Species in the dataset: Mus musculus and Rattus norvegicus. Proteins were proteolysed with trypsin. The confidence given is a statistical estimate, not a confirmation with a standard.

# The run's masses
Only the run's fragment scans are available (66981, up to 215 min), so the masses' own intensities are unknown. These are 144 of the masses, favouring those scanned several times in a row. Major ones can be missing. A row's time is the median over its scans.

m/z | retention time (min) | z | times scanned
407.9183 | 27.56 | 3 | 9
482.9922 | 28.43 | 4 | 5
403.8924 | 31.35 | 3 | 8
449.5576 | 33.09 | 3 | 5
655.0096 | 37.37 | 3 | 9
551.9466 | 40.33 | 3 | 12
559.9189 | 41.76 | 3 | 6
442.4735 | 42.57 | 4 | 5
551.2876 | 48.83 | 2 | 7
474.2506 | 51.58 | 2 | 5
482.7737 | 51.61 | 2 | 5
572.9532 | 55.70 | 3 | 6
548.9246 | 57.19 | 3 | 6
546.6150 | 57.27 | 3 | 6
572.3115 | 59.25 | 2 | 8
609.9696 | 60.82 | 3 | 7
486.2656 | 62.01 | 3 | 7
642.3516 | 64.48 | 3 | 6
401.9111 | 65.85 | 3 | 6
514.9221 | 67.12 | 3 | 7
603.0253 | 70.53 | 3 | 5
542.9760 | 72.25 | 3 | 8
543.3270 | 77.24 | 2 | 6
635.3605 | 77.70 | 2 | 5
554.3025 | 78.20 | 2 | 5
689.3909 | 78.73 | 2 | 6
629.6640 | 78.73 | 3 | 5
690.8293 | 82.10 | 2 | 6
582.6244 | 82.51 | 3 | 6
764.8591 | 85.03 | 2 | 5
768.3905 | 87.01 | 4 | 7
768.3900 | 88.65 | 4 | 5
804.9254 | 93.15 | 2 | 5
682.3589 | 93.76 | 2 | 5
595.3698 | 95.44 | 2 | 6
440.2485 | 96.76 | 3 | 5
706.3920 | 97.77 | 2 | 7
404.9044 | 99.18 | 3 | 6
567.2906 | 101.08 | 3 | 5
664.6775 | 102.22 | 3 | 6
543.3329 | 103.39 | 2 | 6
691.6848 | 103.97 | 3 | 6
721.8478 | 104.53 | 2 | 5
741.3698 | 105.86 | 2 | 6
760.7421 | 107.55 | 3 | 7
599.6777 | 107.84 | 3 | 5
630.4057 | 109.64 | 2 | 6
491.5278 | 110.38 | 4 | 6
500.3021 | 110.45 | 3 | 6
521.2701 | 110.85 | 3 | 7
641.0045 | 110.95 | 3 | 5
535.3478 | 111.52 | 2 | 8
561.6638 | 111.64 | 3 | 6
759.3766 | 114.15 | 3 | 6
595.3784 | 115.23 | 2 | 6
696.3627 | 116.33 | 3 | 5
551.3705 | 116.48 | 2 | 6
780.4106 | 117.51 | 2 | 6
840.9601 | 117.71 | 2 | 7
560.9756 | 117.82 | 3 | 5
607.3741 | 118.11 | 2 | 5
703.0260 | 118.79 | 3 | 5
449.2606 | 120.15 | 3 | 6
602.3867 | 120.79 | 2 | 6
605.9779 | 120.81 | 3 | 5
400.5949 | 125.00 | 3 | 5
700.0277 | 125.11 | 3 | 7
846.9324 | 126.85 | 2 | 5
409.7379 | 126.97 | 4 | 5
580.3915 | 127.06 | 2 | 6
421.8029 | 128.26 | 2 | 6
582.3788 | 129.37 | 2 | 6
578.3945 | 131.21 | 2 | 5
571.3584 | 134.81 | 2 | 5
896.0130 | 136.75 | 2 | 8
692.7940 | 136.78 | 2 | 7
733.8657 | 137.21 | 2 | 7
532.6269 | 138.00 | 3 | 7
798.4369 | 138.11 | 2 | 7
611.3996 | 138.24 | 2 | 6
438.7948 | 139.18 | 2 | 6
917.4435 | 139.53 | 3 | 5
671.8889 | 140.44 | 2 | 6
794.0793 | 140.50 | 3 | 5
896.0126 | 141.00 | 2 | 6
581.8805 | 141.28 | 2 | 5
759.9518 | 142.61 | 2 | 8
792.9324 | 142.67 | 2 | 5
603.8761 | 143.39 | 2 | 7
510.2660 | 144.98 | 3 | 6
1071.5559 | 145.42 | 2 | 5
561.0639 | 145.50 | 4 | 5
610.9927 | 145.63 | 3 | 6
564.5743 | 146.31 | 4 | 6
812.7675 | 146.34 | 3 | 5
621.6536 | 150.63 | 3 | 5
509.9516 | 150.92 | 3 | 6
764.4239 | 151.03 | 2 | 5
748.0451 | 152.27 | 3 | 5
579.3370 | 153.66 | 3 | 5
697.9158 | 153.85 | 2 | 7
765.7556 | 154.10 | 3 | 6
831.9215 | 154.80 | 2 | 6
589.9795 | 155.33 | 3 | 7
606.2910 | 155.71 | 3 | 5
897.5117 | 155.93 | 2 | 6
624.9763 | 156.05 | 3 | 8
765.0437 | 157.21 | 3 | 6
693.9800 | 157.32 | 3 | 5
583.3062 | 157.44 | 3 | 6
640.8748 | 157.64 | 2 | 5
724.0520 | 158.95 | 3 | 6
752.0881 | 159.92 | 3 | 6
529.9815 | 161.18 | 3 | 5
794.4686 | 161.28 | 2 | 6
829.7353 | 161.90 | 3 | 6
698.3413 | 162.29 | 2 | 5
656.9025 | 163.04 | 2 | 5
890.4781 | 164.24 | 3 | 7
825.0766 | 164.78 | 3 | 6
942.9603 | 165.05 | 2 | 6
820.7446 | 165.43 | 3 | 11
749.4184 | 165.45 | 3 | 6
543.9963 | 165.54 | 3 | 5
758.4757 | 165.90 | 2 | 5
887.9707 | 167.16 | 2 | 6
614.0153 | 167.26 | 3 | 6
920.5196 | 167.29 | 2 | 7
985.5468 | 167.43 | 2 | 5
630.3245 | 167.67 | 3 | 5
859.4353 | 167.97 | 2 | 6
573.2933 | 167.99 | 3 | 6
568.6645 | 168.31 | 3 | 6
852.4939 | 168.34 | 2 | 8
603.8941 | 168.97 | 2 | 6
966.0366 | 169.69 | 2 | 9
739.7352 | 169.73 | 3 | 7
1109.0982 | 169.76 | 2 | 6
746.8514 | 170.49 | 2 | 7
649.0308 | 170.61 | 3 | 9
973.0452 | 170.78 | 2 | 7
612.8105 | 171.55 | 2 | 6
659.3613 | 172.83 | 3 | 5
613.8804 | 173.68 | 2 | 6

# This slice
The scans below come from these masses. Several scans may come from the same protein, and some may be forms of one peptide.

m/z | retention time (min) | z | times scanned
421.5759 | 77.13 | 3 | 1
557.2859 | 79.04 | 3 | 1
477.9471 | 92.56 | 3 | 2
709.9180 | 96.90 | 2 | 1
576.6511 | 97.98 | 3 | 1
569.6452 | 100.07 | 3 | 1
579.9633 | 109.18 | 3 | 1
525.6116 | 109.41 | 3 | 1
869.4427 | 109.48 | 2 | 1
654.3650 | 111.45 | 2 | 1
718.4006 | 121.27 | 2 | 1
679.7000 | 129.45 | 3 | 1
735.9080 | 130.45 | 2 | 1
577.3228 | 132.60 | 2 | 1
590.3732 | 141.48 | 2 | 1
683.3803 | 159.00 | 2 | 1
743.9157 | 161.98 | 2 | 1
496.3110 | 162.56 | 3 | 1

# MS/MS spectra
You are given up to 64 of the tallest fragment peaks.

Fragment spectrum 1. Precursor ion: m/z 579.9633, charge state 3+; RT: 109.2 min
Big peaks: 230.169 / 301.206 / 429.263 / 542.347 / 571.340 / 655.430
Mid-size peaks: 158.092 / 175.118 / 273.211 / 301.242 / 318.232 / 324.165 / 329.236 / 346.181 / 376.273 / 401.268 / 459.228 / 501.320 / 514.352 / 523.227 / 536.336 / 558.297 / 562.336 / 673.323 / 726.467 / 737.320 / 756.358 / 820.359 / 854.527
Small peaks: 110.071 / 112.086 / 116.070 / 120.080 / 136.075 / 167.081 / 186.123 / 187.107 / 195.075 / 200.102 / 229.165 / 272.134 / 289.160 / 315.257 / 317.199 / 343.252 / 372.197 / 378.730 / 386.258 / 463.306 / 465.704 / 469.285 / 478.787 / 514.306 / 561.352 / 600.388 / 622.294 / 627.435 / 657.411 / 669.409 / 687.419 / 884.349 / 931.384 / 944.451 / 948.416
Annotation: imm(R-NH3) (112.086), y1-NH3+ (158.092), y1+ (175.118), int. VS (187.107), int. AQ (200.102), cleaved tag (230.169), y3-NH3+ (272.134), a1+ (273.211), y3+ (289.160), b1+ (301.206), y4-CH4SO+ (372.197), a2+ (401.268), b2+ (429.263), y5-CH4SO+ (459.228), a3+ (514.352), y5+ (523.227), b3+ (542.347), y6-CH4SO+ (558.297), y6+ (622.294), a4+ (627.435), b4+ (655.430), y7-CH4SO+ (673.323), b5+ (726.467), y7+ (737.320), y8-CH4SO+ (820.359), b6+ (854.527), y8+ (884.349), y9-CH4SO+ (948.416)
Candidate: [TMT6plex]-AQLLAQM[Oxidation]DVSM[Oxidation]GGR
Estimated confidence: 99%

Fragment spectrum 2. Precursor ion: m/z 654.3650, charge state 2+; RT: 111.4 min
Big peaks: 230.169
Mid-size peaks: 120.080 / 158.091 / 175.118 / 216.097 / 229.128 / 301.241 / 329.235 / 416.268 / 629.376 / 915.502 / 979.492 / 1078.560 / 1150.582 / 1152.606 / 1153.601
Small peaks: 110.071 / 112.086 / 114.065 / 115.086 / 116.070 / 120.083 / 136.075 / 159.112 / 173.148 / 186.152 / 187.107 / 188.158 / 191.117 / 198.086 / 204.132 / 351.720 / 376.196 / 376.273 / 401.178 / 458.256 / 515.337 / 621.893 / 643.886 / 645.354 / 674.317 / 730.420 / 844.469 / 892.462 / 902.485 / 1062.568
Annotation: imm(R-NH3) (112.086), imm(F) (120.080), y1-NH3+ (158.091), int. SV-CO (159.112), y1+ (175.118), int. SV (187.107), int. NT-H2O (198.086), int. NT (216.097), y2-NH3+ (229.128), cleaved tag (230.169), a1+ (301.241), b1+ (329.235), y3-NH3+ (376.196), int. NTNA (401.178), b2+ (416.268), b3+ (515.337), b4+ (629.376), precursor-H2O++ (645.354), b5+ (730.420), b6+ (844.469), y8+ (892.462), b7+ (915.502), y9+ (979.492), b8+ (1062.568)
Candidate: [TMT6plex]-VSVNTNAFAR
Estimated confidence: 99%

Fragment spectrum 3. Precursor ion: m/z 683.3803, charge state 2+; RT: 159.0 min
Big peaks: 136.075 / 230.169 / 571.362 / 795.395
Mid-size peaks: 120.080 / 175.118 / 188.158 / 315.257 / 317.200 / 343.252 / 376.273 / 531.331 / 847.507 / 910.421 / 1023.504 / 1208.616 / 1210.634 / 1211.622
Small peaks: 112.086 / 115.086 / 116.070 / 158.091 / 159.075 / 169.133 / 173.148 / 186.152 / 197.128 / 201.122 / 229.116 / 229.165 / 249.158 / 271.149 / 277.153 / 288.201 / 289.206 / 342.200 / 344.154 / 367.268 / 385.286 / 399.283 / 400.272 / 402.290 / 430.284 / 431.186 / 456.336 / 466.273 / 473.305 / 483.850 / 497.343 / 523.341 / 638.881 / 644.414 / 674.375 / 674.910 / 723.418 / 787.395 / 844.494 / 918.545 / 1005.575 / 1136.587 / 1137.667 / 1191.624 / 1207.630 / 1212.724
Annotation: imm(R-NH3) (112.086), imm(Y) (136.075), y1-NH3+ (158.091), int. AS (159.075), y1+ (175.118), int. LD-CO (201.122), int. LD (229.116), cleaved tag (230.169), int. LY-CO (249.158), int. LY (277.153), a1+ (315.257), int. LDL (342.200), b1+ (343.252), y3-NH3+ (344.154), y4-NH3+ (431.186), b2+ (456.336), b3+ (571.362), precursor-H2O++ (674.375), y7+ (795.395), b5+ (847.507), y8+ (910.421), b6+ (918.545), b7+ (1005.575), y9+ (1023.504)
Candidate: [TMT6plex]-LLDLYASGER
Estimated confidence: 99%

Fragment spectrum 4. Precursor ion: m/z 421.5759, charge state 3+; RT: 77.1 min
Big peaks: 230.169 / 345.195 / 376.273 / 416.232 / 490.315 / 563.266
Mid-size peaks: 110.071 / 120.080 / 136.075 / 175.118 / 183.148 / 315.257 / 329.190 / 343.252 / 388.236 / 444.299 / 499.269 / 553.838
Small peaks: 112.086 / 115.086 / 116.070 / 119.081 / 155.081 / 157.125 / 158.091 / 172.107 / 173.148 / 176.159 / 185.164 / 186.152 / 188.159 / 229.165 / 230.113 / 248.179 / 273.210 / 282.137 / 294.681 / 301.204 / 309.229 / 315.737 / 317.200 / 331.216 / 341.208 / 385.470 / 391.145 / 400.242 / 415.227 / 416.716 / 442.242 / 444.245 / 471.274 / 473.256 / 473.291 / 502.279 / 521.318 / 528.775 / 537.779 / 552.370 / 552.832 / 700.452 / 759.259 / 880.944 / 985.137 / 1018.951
Annotation: cleaved tag (230.169), a1+ (317.200), b1+ (345.195), y1+ (376.273), a2+ (388.236), precursor-CH4SO+++ (400.242), b2+ (416.232), y2-NH3+ (473.291), y2+ (490.315), b3-CH4SO+ (499.269), b3+ (563.266), y4+ (700.452)
Candidate: [TMT6plex]-DAM[Oxidation]PINK[TMT6plex]
Estimated confidence: 98%

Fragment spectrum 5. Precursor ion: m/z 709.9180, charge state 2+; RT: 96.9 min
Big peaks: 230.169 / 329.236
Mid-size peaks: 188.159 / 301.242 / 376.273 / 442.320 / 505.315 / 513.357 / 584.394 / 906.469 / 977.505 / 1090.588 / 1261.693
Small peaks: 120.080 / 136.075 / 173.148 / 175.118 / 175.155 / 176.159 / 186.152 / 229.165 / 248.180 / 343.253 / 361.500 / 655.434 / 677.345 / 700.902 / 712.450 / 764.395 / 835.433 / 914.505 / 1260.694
Annotation: cleaved tag (230.169), a1+ (301.242), b1+ (329.236), y1+ (376.273), b2+ (442.320), y2+ (505.315), b3+ (513.357), b4+ (584.394), b5+ (655.434), precursor-H2O++ (700.902), b6+ (712.450), y5+ (764.395), y6+ (835.433), y7+ (906.469), b8+ (914.505), y8+ (977.505), y9+ (1090.588)
Candidate: [TMT6plex]-VIAAAGSDEK[TMT6plex]
Estimated confidence: 90%

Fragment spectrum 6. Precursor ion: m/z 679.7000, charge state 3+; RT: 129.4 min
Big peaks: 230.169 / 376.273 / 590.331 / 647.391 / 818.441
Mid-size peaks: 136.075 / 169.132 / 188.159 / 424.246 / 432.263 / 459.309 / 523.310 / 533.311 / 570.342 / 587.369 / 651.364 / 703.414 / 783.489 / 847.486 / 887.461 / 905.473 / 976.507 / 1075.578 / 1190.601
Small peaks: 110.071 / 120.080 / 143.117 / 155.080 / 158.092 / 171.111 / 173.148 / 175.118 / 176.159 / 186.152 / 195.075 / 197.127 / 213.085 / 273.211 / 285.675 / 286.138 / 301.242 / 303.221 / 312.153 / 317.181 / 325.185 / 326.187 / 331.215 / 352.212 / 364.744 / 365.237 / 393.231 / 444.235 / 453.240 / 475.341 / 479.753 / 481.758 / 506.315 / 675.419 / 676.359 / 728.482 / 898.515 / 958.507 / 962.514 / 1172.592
Annotation: int. GL-CO (143.117), int. PV-CO (169.132), int. GL (171.111), int. PV (197.127), int. DP (213.085), cleaved tag (230.169), int. GLD (286.138), a1+ (303.221), int. VDP (312.153), int. PVQ (325.185), y3++ (326.187), b1+ (331.215), y1+ (376.273), y5++ (424.246), b2+ (432.263), y2-CH4SO+ (459.309), y6++ (481.758), y2+ (523.310), b3+ (533.311), y3-CH4SO+ (587.369), b4+ (590.331), y3+ (651.364), a5+ (675.419), b5+ (703.414), y5-CH4SO+ (783.489), b6+ (818.441), y5+ (847.486), b7-H2O+ (887.461), y6-CH4SO+ (898.515), b7+ (905.473), b8-H2O+ (958.507), y6+ (962.514), b8+ (976.507), b9+ (1075.578), b10-H2O+ (1172.592), b10+ (1190.601)
Candidate: [TMT6plex]-TTTGLDSAVDPVQM[Oxidation]K[TMT6plex]
Estimated confidence: 99%

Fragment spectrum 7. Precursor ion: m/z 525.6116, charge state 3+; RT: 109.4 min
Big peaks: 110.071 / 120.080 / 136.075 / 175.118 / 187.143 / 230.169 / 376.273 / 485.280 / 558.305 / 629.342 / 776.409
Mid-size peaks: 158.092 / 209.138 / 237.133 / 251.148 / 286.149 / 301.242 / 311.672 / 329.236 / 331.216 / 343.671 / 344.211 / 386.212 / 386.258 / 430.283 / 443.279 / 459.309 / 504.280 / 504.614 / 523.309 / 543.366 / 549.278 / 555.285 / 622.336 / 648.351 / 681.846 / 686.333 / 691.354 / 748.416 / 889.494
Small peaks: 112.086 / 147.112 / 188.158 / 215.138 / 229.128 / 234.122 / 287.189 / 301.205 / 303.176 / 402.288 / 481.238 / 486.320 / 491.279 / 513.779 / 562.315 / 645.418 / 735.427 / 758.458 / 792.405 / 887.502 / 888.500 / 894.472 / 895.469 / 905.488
Annotation: imm(H) (110.071), imm(R-NH3) (112.086), imm(F) (120.080), y1-NH3+ (158.092), y1+ (175.118), int. HV-CO (209.138), cleaved tag (230.169), int. HV (237.133), int. LH (251.148), y2-NH3+ (286.149), a1+ (301.242), y2+ (303.176), y5-CH4SO++ (311.672), b1+ (329.236), y5++ (343.671), y3-CH4SO+ (386.212), b2+ (443.279), y4-CH4SO+ (485.280), precursor-CH4SO+++ (504.280), precursor-CH4SO+++ isotope (504.614), b7++ (513.779), y4+ (549.278), b3+ (558.305), y5-CH4SO+ (622.336), b4+ (629.342), y5+ (686.333), a5+ (748.416), b5+ (776.409), b6+ (889.494)
Candidate: [TMT6plex]-VNDAFLHVM[Oxidation]QR
Estimated confidence: 99%

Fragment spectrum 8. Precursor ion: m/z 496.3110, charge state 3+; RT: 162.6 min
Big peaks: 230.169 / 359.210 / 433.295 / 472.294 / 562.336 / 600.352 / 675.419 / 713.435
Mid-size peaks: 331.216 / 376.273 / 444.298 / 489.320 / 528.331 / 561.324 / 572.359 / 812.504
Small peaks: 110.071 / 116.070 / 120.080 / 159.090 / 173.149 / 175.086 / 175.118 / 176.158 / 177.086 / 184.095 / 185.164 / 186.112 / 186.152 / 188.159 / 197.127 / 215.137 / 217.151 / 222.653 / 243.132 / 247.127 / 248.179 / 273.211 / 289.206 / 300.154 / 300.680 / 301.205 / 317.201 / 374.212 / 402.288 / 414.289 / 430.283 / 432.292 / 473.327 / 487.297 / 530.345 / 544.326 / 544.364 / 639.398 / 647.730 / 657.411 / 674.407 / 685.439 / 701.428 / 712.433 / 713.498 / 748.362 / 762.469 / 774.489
Annotation: int. LE-CO (215.137), y2++ (217.151), cleaved tag (230.169), int. LE (243.132), int. LEG (300.154), a1+ (331.216), b1+ (359.210), y1+ (376.273), y2+ (433.295), a2+ (444.298), b2+ (472.294), y3-H2O+ (544.326), y3+ (562.336), a3+ (572.359), b3+ (600.352), y4-H2O+ (657.411), y4+ (675.419), a4+ (685.439), b4+ (713.435), y5+ (774.489), b5+ (812.504)
Candidate: [TMT6plex]-EIQIVLEGK[TMT6plex]
Estimated confidence: 99%

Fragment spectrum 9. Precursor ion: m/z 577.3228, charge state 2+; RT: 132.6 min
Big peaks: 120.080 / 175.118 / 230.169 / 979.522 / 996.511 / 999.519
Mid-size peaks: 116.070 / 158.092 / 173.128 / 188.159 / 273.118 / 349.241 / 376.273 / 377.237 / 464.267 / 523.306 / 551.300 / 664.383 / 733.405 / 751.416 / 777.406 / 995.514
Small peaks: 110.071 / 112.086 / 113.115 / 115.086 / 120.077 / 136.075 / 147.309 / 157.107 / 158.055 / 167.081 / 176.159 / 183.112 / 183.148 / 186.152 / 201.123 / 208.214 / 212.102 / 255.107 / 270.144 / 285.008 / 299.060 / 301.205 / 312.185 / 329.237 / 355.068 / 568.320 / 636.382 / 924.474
Annotation: imm(R-NH3) (112.086), imm(F) (120.080), y1-H2O+ (157.107), y1-NH3+ (158.092), int. SL-CO (173.128), y1+ (175.118), int. SL-H2O (183.112), int. SL (201.123), cleaved tag (230.169), y2-NH3+ (273.118), a1+ (349.241), b1+ (377.237), b2+ (464.267), a3+ (523.306), b3+ (551.300), precursor-H2O++ (568.320), b4+ (664.383), b5-H2O+ (733.405), b5+ (751.416), y7+ (777.406), b7+ (979.522)
Candidate: [TMT6plex]-FSSLSLDR
Estimated confidence: 98%

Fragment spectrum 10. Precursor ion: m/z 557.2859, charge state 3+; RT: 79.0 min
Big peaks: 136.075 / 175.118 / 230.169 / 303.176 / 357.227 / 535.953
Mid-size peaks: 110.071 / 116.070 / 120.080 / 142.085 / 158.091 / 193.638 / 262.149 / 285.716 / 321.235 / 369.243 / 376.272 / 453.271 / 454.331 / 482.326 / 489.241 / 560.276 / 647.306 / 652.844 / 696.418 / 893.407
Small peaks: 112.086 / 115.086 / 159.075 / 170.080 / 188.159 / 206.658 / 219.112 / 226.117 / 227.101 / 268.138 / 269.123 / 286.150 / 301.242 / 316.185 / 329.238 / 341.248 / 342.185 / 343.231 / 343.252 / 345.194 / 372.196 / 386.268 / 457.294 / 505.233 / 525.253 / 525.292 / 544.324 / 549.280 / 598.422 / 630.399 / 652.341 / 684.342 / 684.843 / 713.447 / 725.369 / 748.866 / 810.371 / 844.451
Annotation: imm(R-NH3) (112.086), imm(Y) (136.075), y1-NH3+ (158.091), y1+ (175.118), b1++ (193.638), cleaved tag (230.169), y2-NH3+ (286.150), y2+ (303.176), b4++ (357.227), b1+ (386.268), b2-NH3+ (482.326), y4+ (489.241), precursor-CH4SO+++ (535.953), y5+ (560.276), b3+ (598.422), y6+ (647.306), b10++ (684.342), b10++ isotope (684.843), b4-NH3+ (696.418), b4+ (713.447), y7+ (810.371), y8-CH4SO+ (893.407)
Candidate: [TMT6plex]-RLVDM[Oxidation]YSAGEQR
Estimated confidence: 99%

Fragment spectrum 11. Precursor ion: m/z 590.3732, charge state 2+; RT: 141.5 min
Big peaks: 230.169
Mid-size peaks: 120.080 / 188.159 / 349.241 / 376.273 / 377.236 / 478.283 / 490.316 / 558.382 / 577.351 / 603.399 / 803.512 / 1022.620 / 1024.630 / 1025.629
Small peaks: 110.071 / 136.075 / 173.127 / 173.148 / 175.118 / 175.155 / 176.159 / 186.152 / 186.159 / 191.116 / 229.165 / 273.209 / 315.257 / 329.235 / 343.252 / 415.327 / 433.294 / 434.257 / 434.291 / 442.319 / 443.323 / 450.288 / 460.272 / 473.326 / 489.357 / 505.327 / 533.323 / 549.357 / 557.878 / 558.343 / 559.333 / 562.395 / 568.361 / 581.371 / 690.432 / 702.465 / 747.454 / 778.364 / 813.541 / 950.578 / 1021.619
Annotation: imm(F) (120.080), cleaved tag (230.169), a1+ (349.241), y1+ (376.273), b1+ (377.236), y2+ (433.294), a2+ (450.288), b2-H2O+ (460.272), b2+ (478.283), y3+ (490.316), a3+ (549.357), b3+ (577.351), precursor-H2O++ (581.371), y4+ (603.399), b4+ (690.432), y5+ (702.465), b5+ (747.454), y6+ (803.512)
Candidate: [TMT6plex]-FTVLGGK[TMT6plex]
Estimated confidence: 99%

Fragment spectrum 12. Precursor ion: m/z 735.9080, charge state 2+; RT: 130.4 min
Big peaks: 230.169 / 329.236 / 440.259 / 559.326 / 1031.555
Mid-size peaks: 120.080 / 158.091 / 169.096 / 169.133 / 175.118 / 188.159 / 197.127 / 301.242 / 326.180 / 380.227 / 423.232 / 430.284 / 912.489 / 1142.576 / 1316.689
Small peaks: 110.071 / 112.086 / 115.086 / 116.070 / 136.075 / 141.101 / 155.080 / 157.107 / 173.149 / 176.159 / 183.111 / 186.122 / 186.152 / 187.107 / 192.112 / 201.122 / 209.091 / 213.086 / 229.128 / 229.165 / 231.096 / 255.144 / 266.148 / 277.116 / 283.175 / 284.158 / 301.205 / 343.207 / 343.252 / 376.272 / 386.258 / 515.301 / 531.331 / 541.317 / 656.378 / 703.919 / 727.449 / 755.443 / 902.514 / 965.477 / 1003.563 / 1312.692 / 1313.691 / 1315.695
Annotation: imm(R-NH3) (112.086), imm(F) (120.080), int. PA-CO (141.101), y1-H2O+ (157.107), y1-NH3+ (158.091), int. PA (169.096), int. PV-CO (169.133), y1+ (175.118), int. PV (197.127), int. TE-H2O (213.086), y2-NH3+ (229.128), cleaved tag (230.169), int. TE (231.096), int. PPA (266.148), int. FE (277.116), a1+ (301.242), y3-NH3+ (326.180), b1+ (329.236), y3+ (343.207), y4-NH3+ (423.232), b2+ (430.284), y4+ (440.259), a3+ (531.331), b3-H2O+ (541.317), b3+ (559.326), b4+ (656.378), a5+ (727.449), b5+ (755.443), b6+ (902.514), y8+ (912.489), a7+ (1003.563), b7+ (1031.555), y10+ (1142.576)
Candidate: [TMT6plex]-VTEPVFEPPAR
Estimated confidence: 99%

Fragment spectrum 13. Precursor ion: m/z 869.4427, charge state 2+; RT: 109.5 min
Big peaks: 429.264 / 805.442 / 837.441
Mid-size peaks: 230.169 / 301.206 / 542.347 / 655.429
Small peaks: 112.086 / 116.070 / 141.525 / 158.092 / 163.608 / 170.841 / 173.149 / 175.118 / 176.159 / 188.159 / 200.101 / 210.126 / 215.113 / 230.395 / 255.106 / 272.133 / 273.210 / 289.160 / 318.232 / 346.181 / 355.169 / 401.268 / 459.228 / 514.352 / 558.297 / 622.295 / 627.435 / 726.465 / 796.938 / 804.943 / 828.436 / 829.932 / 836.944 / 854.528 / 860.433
Same neutral mass as scan 1, in a different charge state and at about the same time. Recurring here: scan 1's b2+, b3+, b4+, b5+, b6+, y1+, y3+ and y6+.
Annotation: imm(R-NH3) (112.086), y1-NH3+ (158.092), y1+ (175.118), y2-NH3+ (215.113), cleaved tag (230.169), y3-NH3+ (272.133), a1+ (273.210), y3+ (289.160), b1+ (301.206), a2+ (401.268), b2+ (429.264), y5-CH4SO+ (459.228), a3+ (514.352), b3+ (542.347), y6-CH4SO+ (558.297), y6+ (622.295), a4+ (627.435), b4+ (655.429), b5+ (726.465), precursor-CH4SO++ (837.441), b6+ (854.528), precursor-H2O++ (860.433)
Candidate: [TMT6plex]-AQLLAQM[Oxidation]DVSM[Oxidation]GGR
Estimated confidence: 99%

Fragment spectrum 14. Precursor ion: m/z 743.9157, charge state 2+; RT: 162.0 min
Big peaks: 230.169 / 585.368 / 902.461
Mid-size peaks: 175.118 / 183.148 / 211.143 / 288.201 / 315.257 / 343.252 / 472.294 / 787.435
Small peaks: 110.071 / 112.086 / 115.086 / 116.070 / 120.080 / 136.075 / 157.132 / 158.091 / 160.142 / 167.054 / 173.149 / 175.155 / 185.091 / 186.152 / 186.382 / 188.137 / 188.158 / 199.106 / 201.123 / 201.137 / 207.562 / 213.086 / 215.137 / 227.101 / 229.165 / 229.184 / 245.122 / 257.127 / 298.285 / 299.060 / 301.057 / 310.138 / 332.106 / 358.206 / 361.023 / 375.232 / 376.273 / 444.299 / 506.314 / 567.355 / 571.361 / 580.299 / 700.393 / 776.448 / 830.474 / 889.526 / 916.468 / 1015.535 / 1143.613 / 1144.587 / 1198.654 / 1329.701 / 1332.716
Annotation: imm(R-NH3) (112.086), y1-NH3+ (158.091), y1+ (175.118), int. PL-CO (183.148), int. DP-CO (185.091), int. VT (201.123), int. PL (211.143), int. DP (213.086), cleaved tag (230.169), y2-NH3+ (245.122), a1+ (315.257), int. TDD (332.106), b1+ (343.252), y3-NH3+ (358.206), y3+ (375.232), a2+ (444.299), b2+ (472.294), y5-H2O+ (567.355), b3+ (571.361), y5+ (585.368), y6+ (700.393), b5+ (787.435), b6+ (902.461), y8+ (916.468), y9+ (1015.535), y10+ (1144.587)
Candidate: [TMT6plex]-LEVTDDPLLSR
Estimated confidence: 99%

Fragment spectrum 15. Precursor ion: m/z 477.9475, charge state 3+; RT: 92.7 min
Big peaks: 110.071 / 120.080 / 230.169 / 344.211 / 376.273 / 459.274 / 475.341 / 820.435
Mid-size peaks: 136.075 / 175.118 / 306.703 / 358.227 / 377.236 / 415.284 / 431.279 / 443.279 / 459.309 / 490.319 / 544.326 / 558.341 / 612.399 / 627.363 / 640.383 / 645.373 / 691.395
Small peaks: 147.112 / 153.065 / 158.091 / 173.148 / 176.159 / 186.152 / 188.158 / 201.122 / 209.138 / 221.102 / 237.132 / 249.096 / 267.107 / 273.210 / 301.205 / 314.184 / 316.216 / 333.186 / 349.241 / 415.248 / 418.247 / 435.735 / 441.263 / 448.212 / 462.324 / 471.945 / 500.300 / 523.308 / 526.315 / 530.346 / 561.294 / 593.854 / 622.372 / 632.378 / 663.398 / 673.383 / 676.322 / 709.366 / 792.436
Annotation: imm(H) (110.071), imm(F) (120.080), int. VT (201.122), int. HV-CO (209.138), cleaved tag (230.169), int. HV (237.132), int. EH-H2O (249.096), int. EH (267.107), y3++ (306.703), a1+ (316.216), b1+ (344.211), y1+ (376.273), a2+ (415.284), b2+ (443.279), precursor-H2O+++ (471.945), y2+ (475.341), b3-H2O+ (526.315), b3+ (544.326), y3+ (612.399), a4+ (663.398), b4-H2O+ (673.383), b4+ (691.395), a5+ (792.436), b5+ (820.435)
Candidate: [TMT6plex]-NVTFEHVK[TMT6plex]
Estimated confidence: 99%

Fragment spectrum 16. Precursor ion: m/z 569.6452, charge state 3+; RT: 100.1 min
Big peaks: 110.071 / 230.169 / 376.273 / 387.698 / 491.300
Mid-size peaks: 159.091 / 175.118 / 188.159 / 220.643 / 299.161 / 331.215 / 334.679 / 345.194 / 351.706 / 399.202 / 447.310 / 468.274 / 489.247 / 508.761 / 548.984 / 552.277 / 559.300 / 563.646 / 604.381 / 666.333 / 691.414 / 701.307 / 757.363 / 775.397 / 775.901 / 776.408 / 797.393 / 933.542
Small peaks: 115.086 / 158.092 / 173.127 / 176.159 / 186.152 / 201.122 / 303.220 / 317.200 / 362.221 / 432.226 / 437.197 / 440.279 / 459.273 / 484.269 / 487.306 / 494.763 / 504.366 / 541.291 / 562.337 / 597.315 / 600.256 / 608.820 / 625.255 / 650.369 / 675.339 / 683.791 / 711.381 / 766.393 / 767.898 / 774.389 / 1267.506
Annotation: cleaved tag (230.169), a1+ (317.200), b1+ (345.194), y1+ (376.273), b5++ (387.698), b2-NH3+ (484.269), y2+ (491.300), b7++ (508.761), b3-NH3+ (541.291), b8++ (552.277), precursor-H2O+++ (563.646), y3+ (604.381), b9++ (608.820), b10++ (666.333), y4+ (691.414), b5-NH3+ (757.363), b5+ (774.389), y6+ (933.542)
Candidate: [TMT6plex]-DRGTDLESLDK[TMT6plex]
Estimated confidence: 99%

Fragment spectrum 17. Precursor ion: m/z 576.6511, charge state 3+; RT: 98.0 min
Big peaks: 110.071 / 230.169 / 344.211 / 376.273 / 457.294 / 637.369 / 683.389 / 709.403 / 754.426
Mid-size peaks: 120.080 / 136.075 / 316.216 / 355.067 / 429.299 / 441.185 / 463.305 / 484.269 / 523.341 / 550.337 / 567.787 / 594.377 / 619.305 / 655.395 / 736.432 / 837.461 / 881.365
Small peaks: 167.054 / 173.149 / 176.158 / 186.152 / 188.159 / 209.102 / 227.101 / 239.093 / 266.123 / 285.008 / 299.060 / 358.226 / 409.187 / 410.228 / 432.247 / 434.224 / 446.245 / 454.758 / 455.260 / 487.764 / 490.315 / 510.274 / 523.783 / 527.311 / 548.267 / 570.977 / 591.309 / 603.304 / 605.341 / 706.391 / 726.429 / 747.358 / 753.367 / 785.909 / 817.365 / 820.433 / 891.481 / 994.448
Annotation: imm(H) (110.071), imm(F) (120.080), int. AH (209.102), int. PE (227.101), cleaved tag (230.169), int. HQ (266.123), a1+ (316.216), b1+ (344.211), y1+ (376.273), y5-H2O++ (410.228), a2+ (429.299), b6++ (446.245), b2+ (457.294), y6++ (487.764), b7++ (510.274), y2+ (523.341), b8++ (567.787), precursor-NH3+++ (570.977), y3+ (594.377), b9++ (603.304), a4+ (655.395), b4+ (683.389), y4+ (709.403), a5+ (726.429), b5+ (754.426), y5-NH3+ (820.433), y5+ (837.461), b6+ (891.481)
Candidate: [TMT6plex]-NIPEAHQDAFK[TMT6plex]
Estimated confidence: 99%
Probable co-eluting peptide: [TMT6plex]-GM[Oxidation]GGAM[Oxidation]DLVSSSK[TMT6plex] (3+, m/z 577.30): b2+ (434.224), y2+ (463.305), b4+ (548.267), y3+ (550.337), b5+ (619.305), y4+ (637.369), y5+ (736.432), b7+ (881.365), b8+ (994.448)

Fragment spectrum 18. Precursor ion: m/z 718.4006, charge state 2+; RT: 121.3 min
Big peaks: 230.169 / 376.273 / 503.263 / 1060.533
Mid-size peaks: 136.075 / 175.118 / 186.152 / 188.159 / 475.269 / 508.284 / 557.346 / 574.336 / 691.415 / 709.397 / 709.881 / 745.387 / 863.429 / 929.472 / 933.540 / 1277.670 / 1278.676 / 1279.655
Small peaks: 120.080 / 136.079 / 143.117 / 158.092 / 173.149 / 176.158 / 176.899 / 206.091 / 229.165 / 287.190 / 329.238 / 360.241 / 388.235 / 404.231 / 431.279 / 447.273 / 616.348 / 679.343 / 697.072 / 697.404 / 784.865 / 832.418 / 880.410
Compared with scan 16, the neutral mass is about 271.13 Da lighter. Shared peaks include that scan's y1+, y4+ and y6+. Moved by the same mass: scan 16's b5+ to 503.263 (b3+ here).
Annotation: cleaved tag (230.169), b1+ (287.190), a2+ (360.241), y1+ (376.273), b2+ (388.235), a3+ (475.269), b3+ (503.263), b4+ (616.348), y4+ (691.415), precursor-H2O++ (709.397), precursor-NH3++ (709.881), b5+ (745.387), b6+ (832.418), y6+ (933.540), b8+ (1060.533)
Candidate: [TMT6plex]-GTDLESLDK[TMT6plex]
Estimated confidence: 99%

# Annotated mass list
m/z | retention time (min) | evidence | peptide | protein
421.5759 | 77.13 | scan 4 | [TMT6plex]-DAM[Oxidation]PINK[TMT6plex] | Yme1l1
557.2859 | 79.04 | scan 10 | [TMT6plex]-RLVDM[Oxidation]YSAGEQR | Mxra8
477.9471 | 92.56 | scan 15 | [TMT6plex]-NVTFEHVK[TMT6plex] | Yme1l1
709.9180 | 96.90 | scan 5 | [TMT6plex]-VIAAAGSDEK[TMT6plex] | Quinone oxidoreductase-like protein 2 (B0BNC9)
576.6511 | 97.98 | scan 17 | [TMT6plex]-NIPEAHQDAFK[TMT6plex] | Yme1l1
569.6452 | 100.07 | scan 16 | [TMT6plex]-DRGTDLESLDK[TMT6plex] | Yme1l1
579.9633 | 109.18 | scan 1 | [TMT6plex]-AQLLAQM[Oxidation]DVSM[Oxidation]GGR | Yme1l1
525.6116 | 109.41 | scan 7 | [TMT6plex]-VNDAFLHVM[Oxidation]QR | Quinone oxidoreductase-like protein 2 (B0BNC9)
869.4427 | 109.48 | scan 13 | [TMT6plex]-AQLLAQM[Oxidation]DVSM[Oxidation]GGR | Yme1l1
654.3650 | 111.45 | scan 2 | [TMT6plex]-VSVNTNAFAR | Mxra8
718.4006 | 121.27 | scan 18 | [TMT6plex]-GTDLESLDK[TMT6plex] | Yme1l1
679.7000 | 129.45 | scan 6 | [TMT6plex]-TTTGLDSAVDPVQM[Oxidation]K[TMT6plex] | Yme1l1
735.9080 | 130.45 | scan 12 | [TMT6plex]-VTEPVFEPPAR | Mxra8
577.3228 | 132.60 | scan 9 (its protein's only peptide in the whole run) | [TMT6plex]-FSSLSLDR | Nnmt (rests on one peptide)
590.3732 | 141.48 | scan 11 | [TMT6plex]-FTVLGGK[TMT6plex] | Yme1l1
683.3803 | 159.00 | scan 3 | [TMT6plex]-LLDLYASGER | Mxra8
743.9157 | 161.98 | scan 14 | [TMT6plex]-LEVTDDPLLSR | Mxra8
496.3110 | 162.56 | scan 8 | [TMT6plex]-EIQIVLEGK[TMT6plex] | Yme1l1

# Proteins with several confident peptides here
- Scans 1, 4, 6, 8, 11, 13, 15, 16, 17 and 18: 9 peptides of ATP-dependent zinc metalloprotease YME1L1 (Yme1l1, Q925S8, Rattus norvegicus). These scans cover residues 185-195, 201-211, 262-284, 306-312, 554-560, 587-600 and 702-710 of its 715 residues.
- Scans 2, 3, 10, 12 and 14: 5 peptides of Matrix remodeling-associated protein 8 (Mxra8, Q5XI43, Rattus norvegicus). These scans cover residues 86-97, 153-163, 221-230, 242-251 and 290-300 of its 382 residues.
- Scans 5 and 7: 2 peptides of Quinone oxidoreductase-like protein 2 (B0BNC9, Rattus norvegicus). These scans cover residues 192-201 and 329-339 of its 350 residues.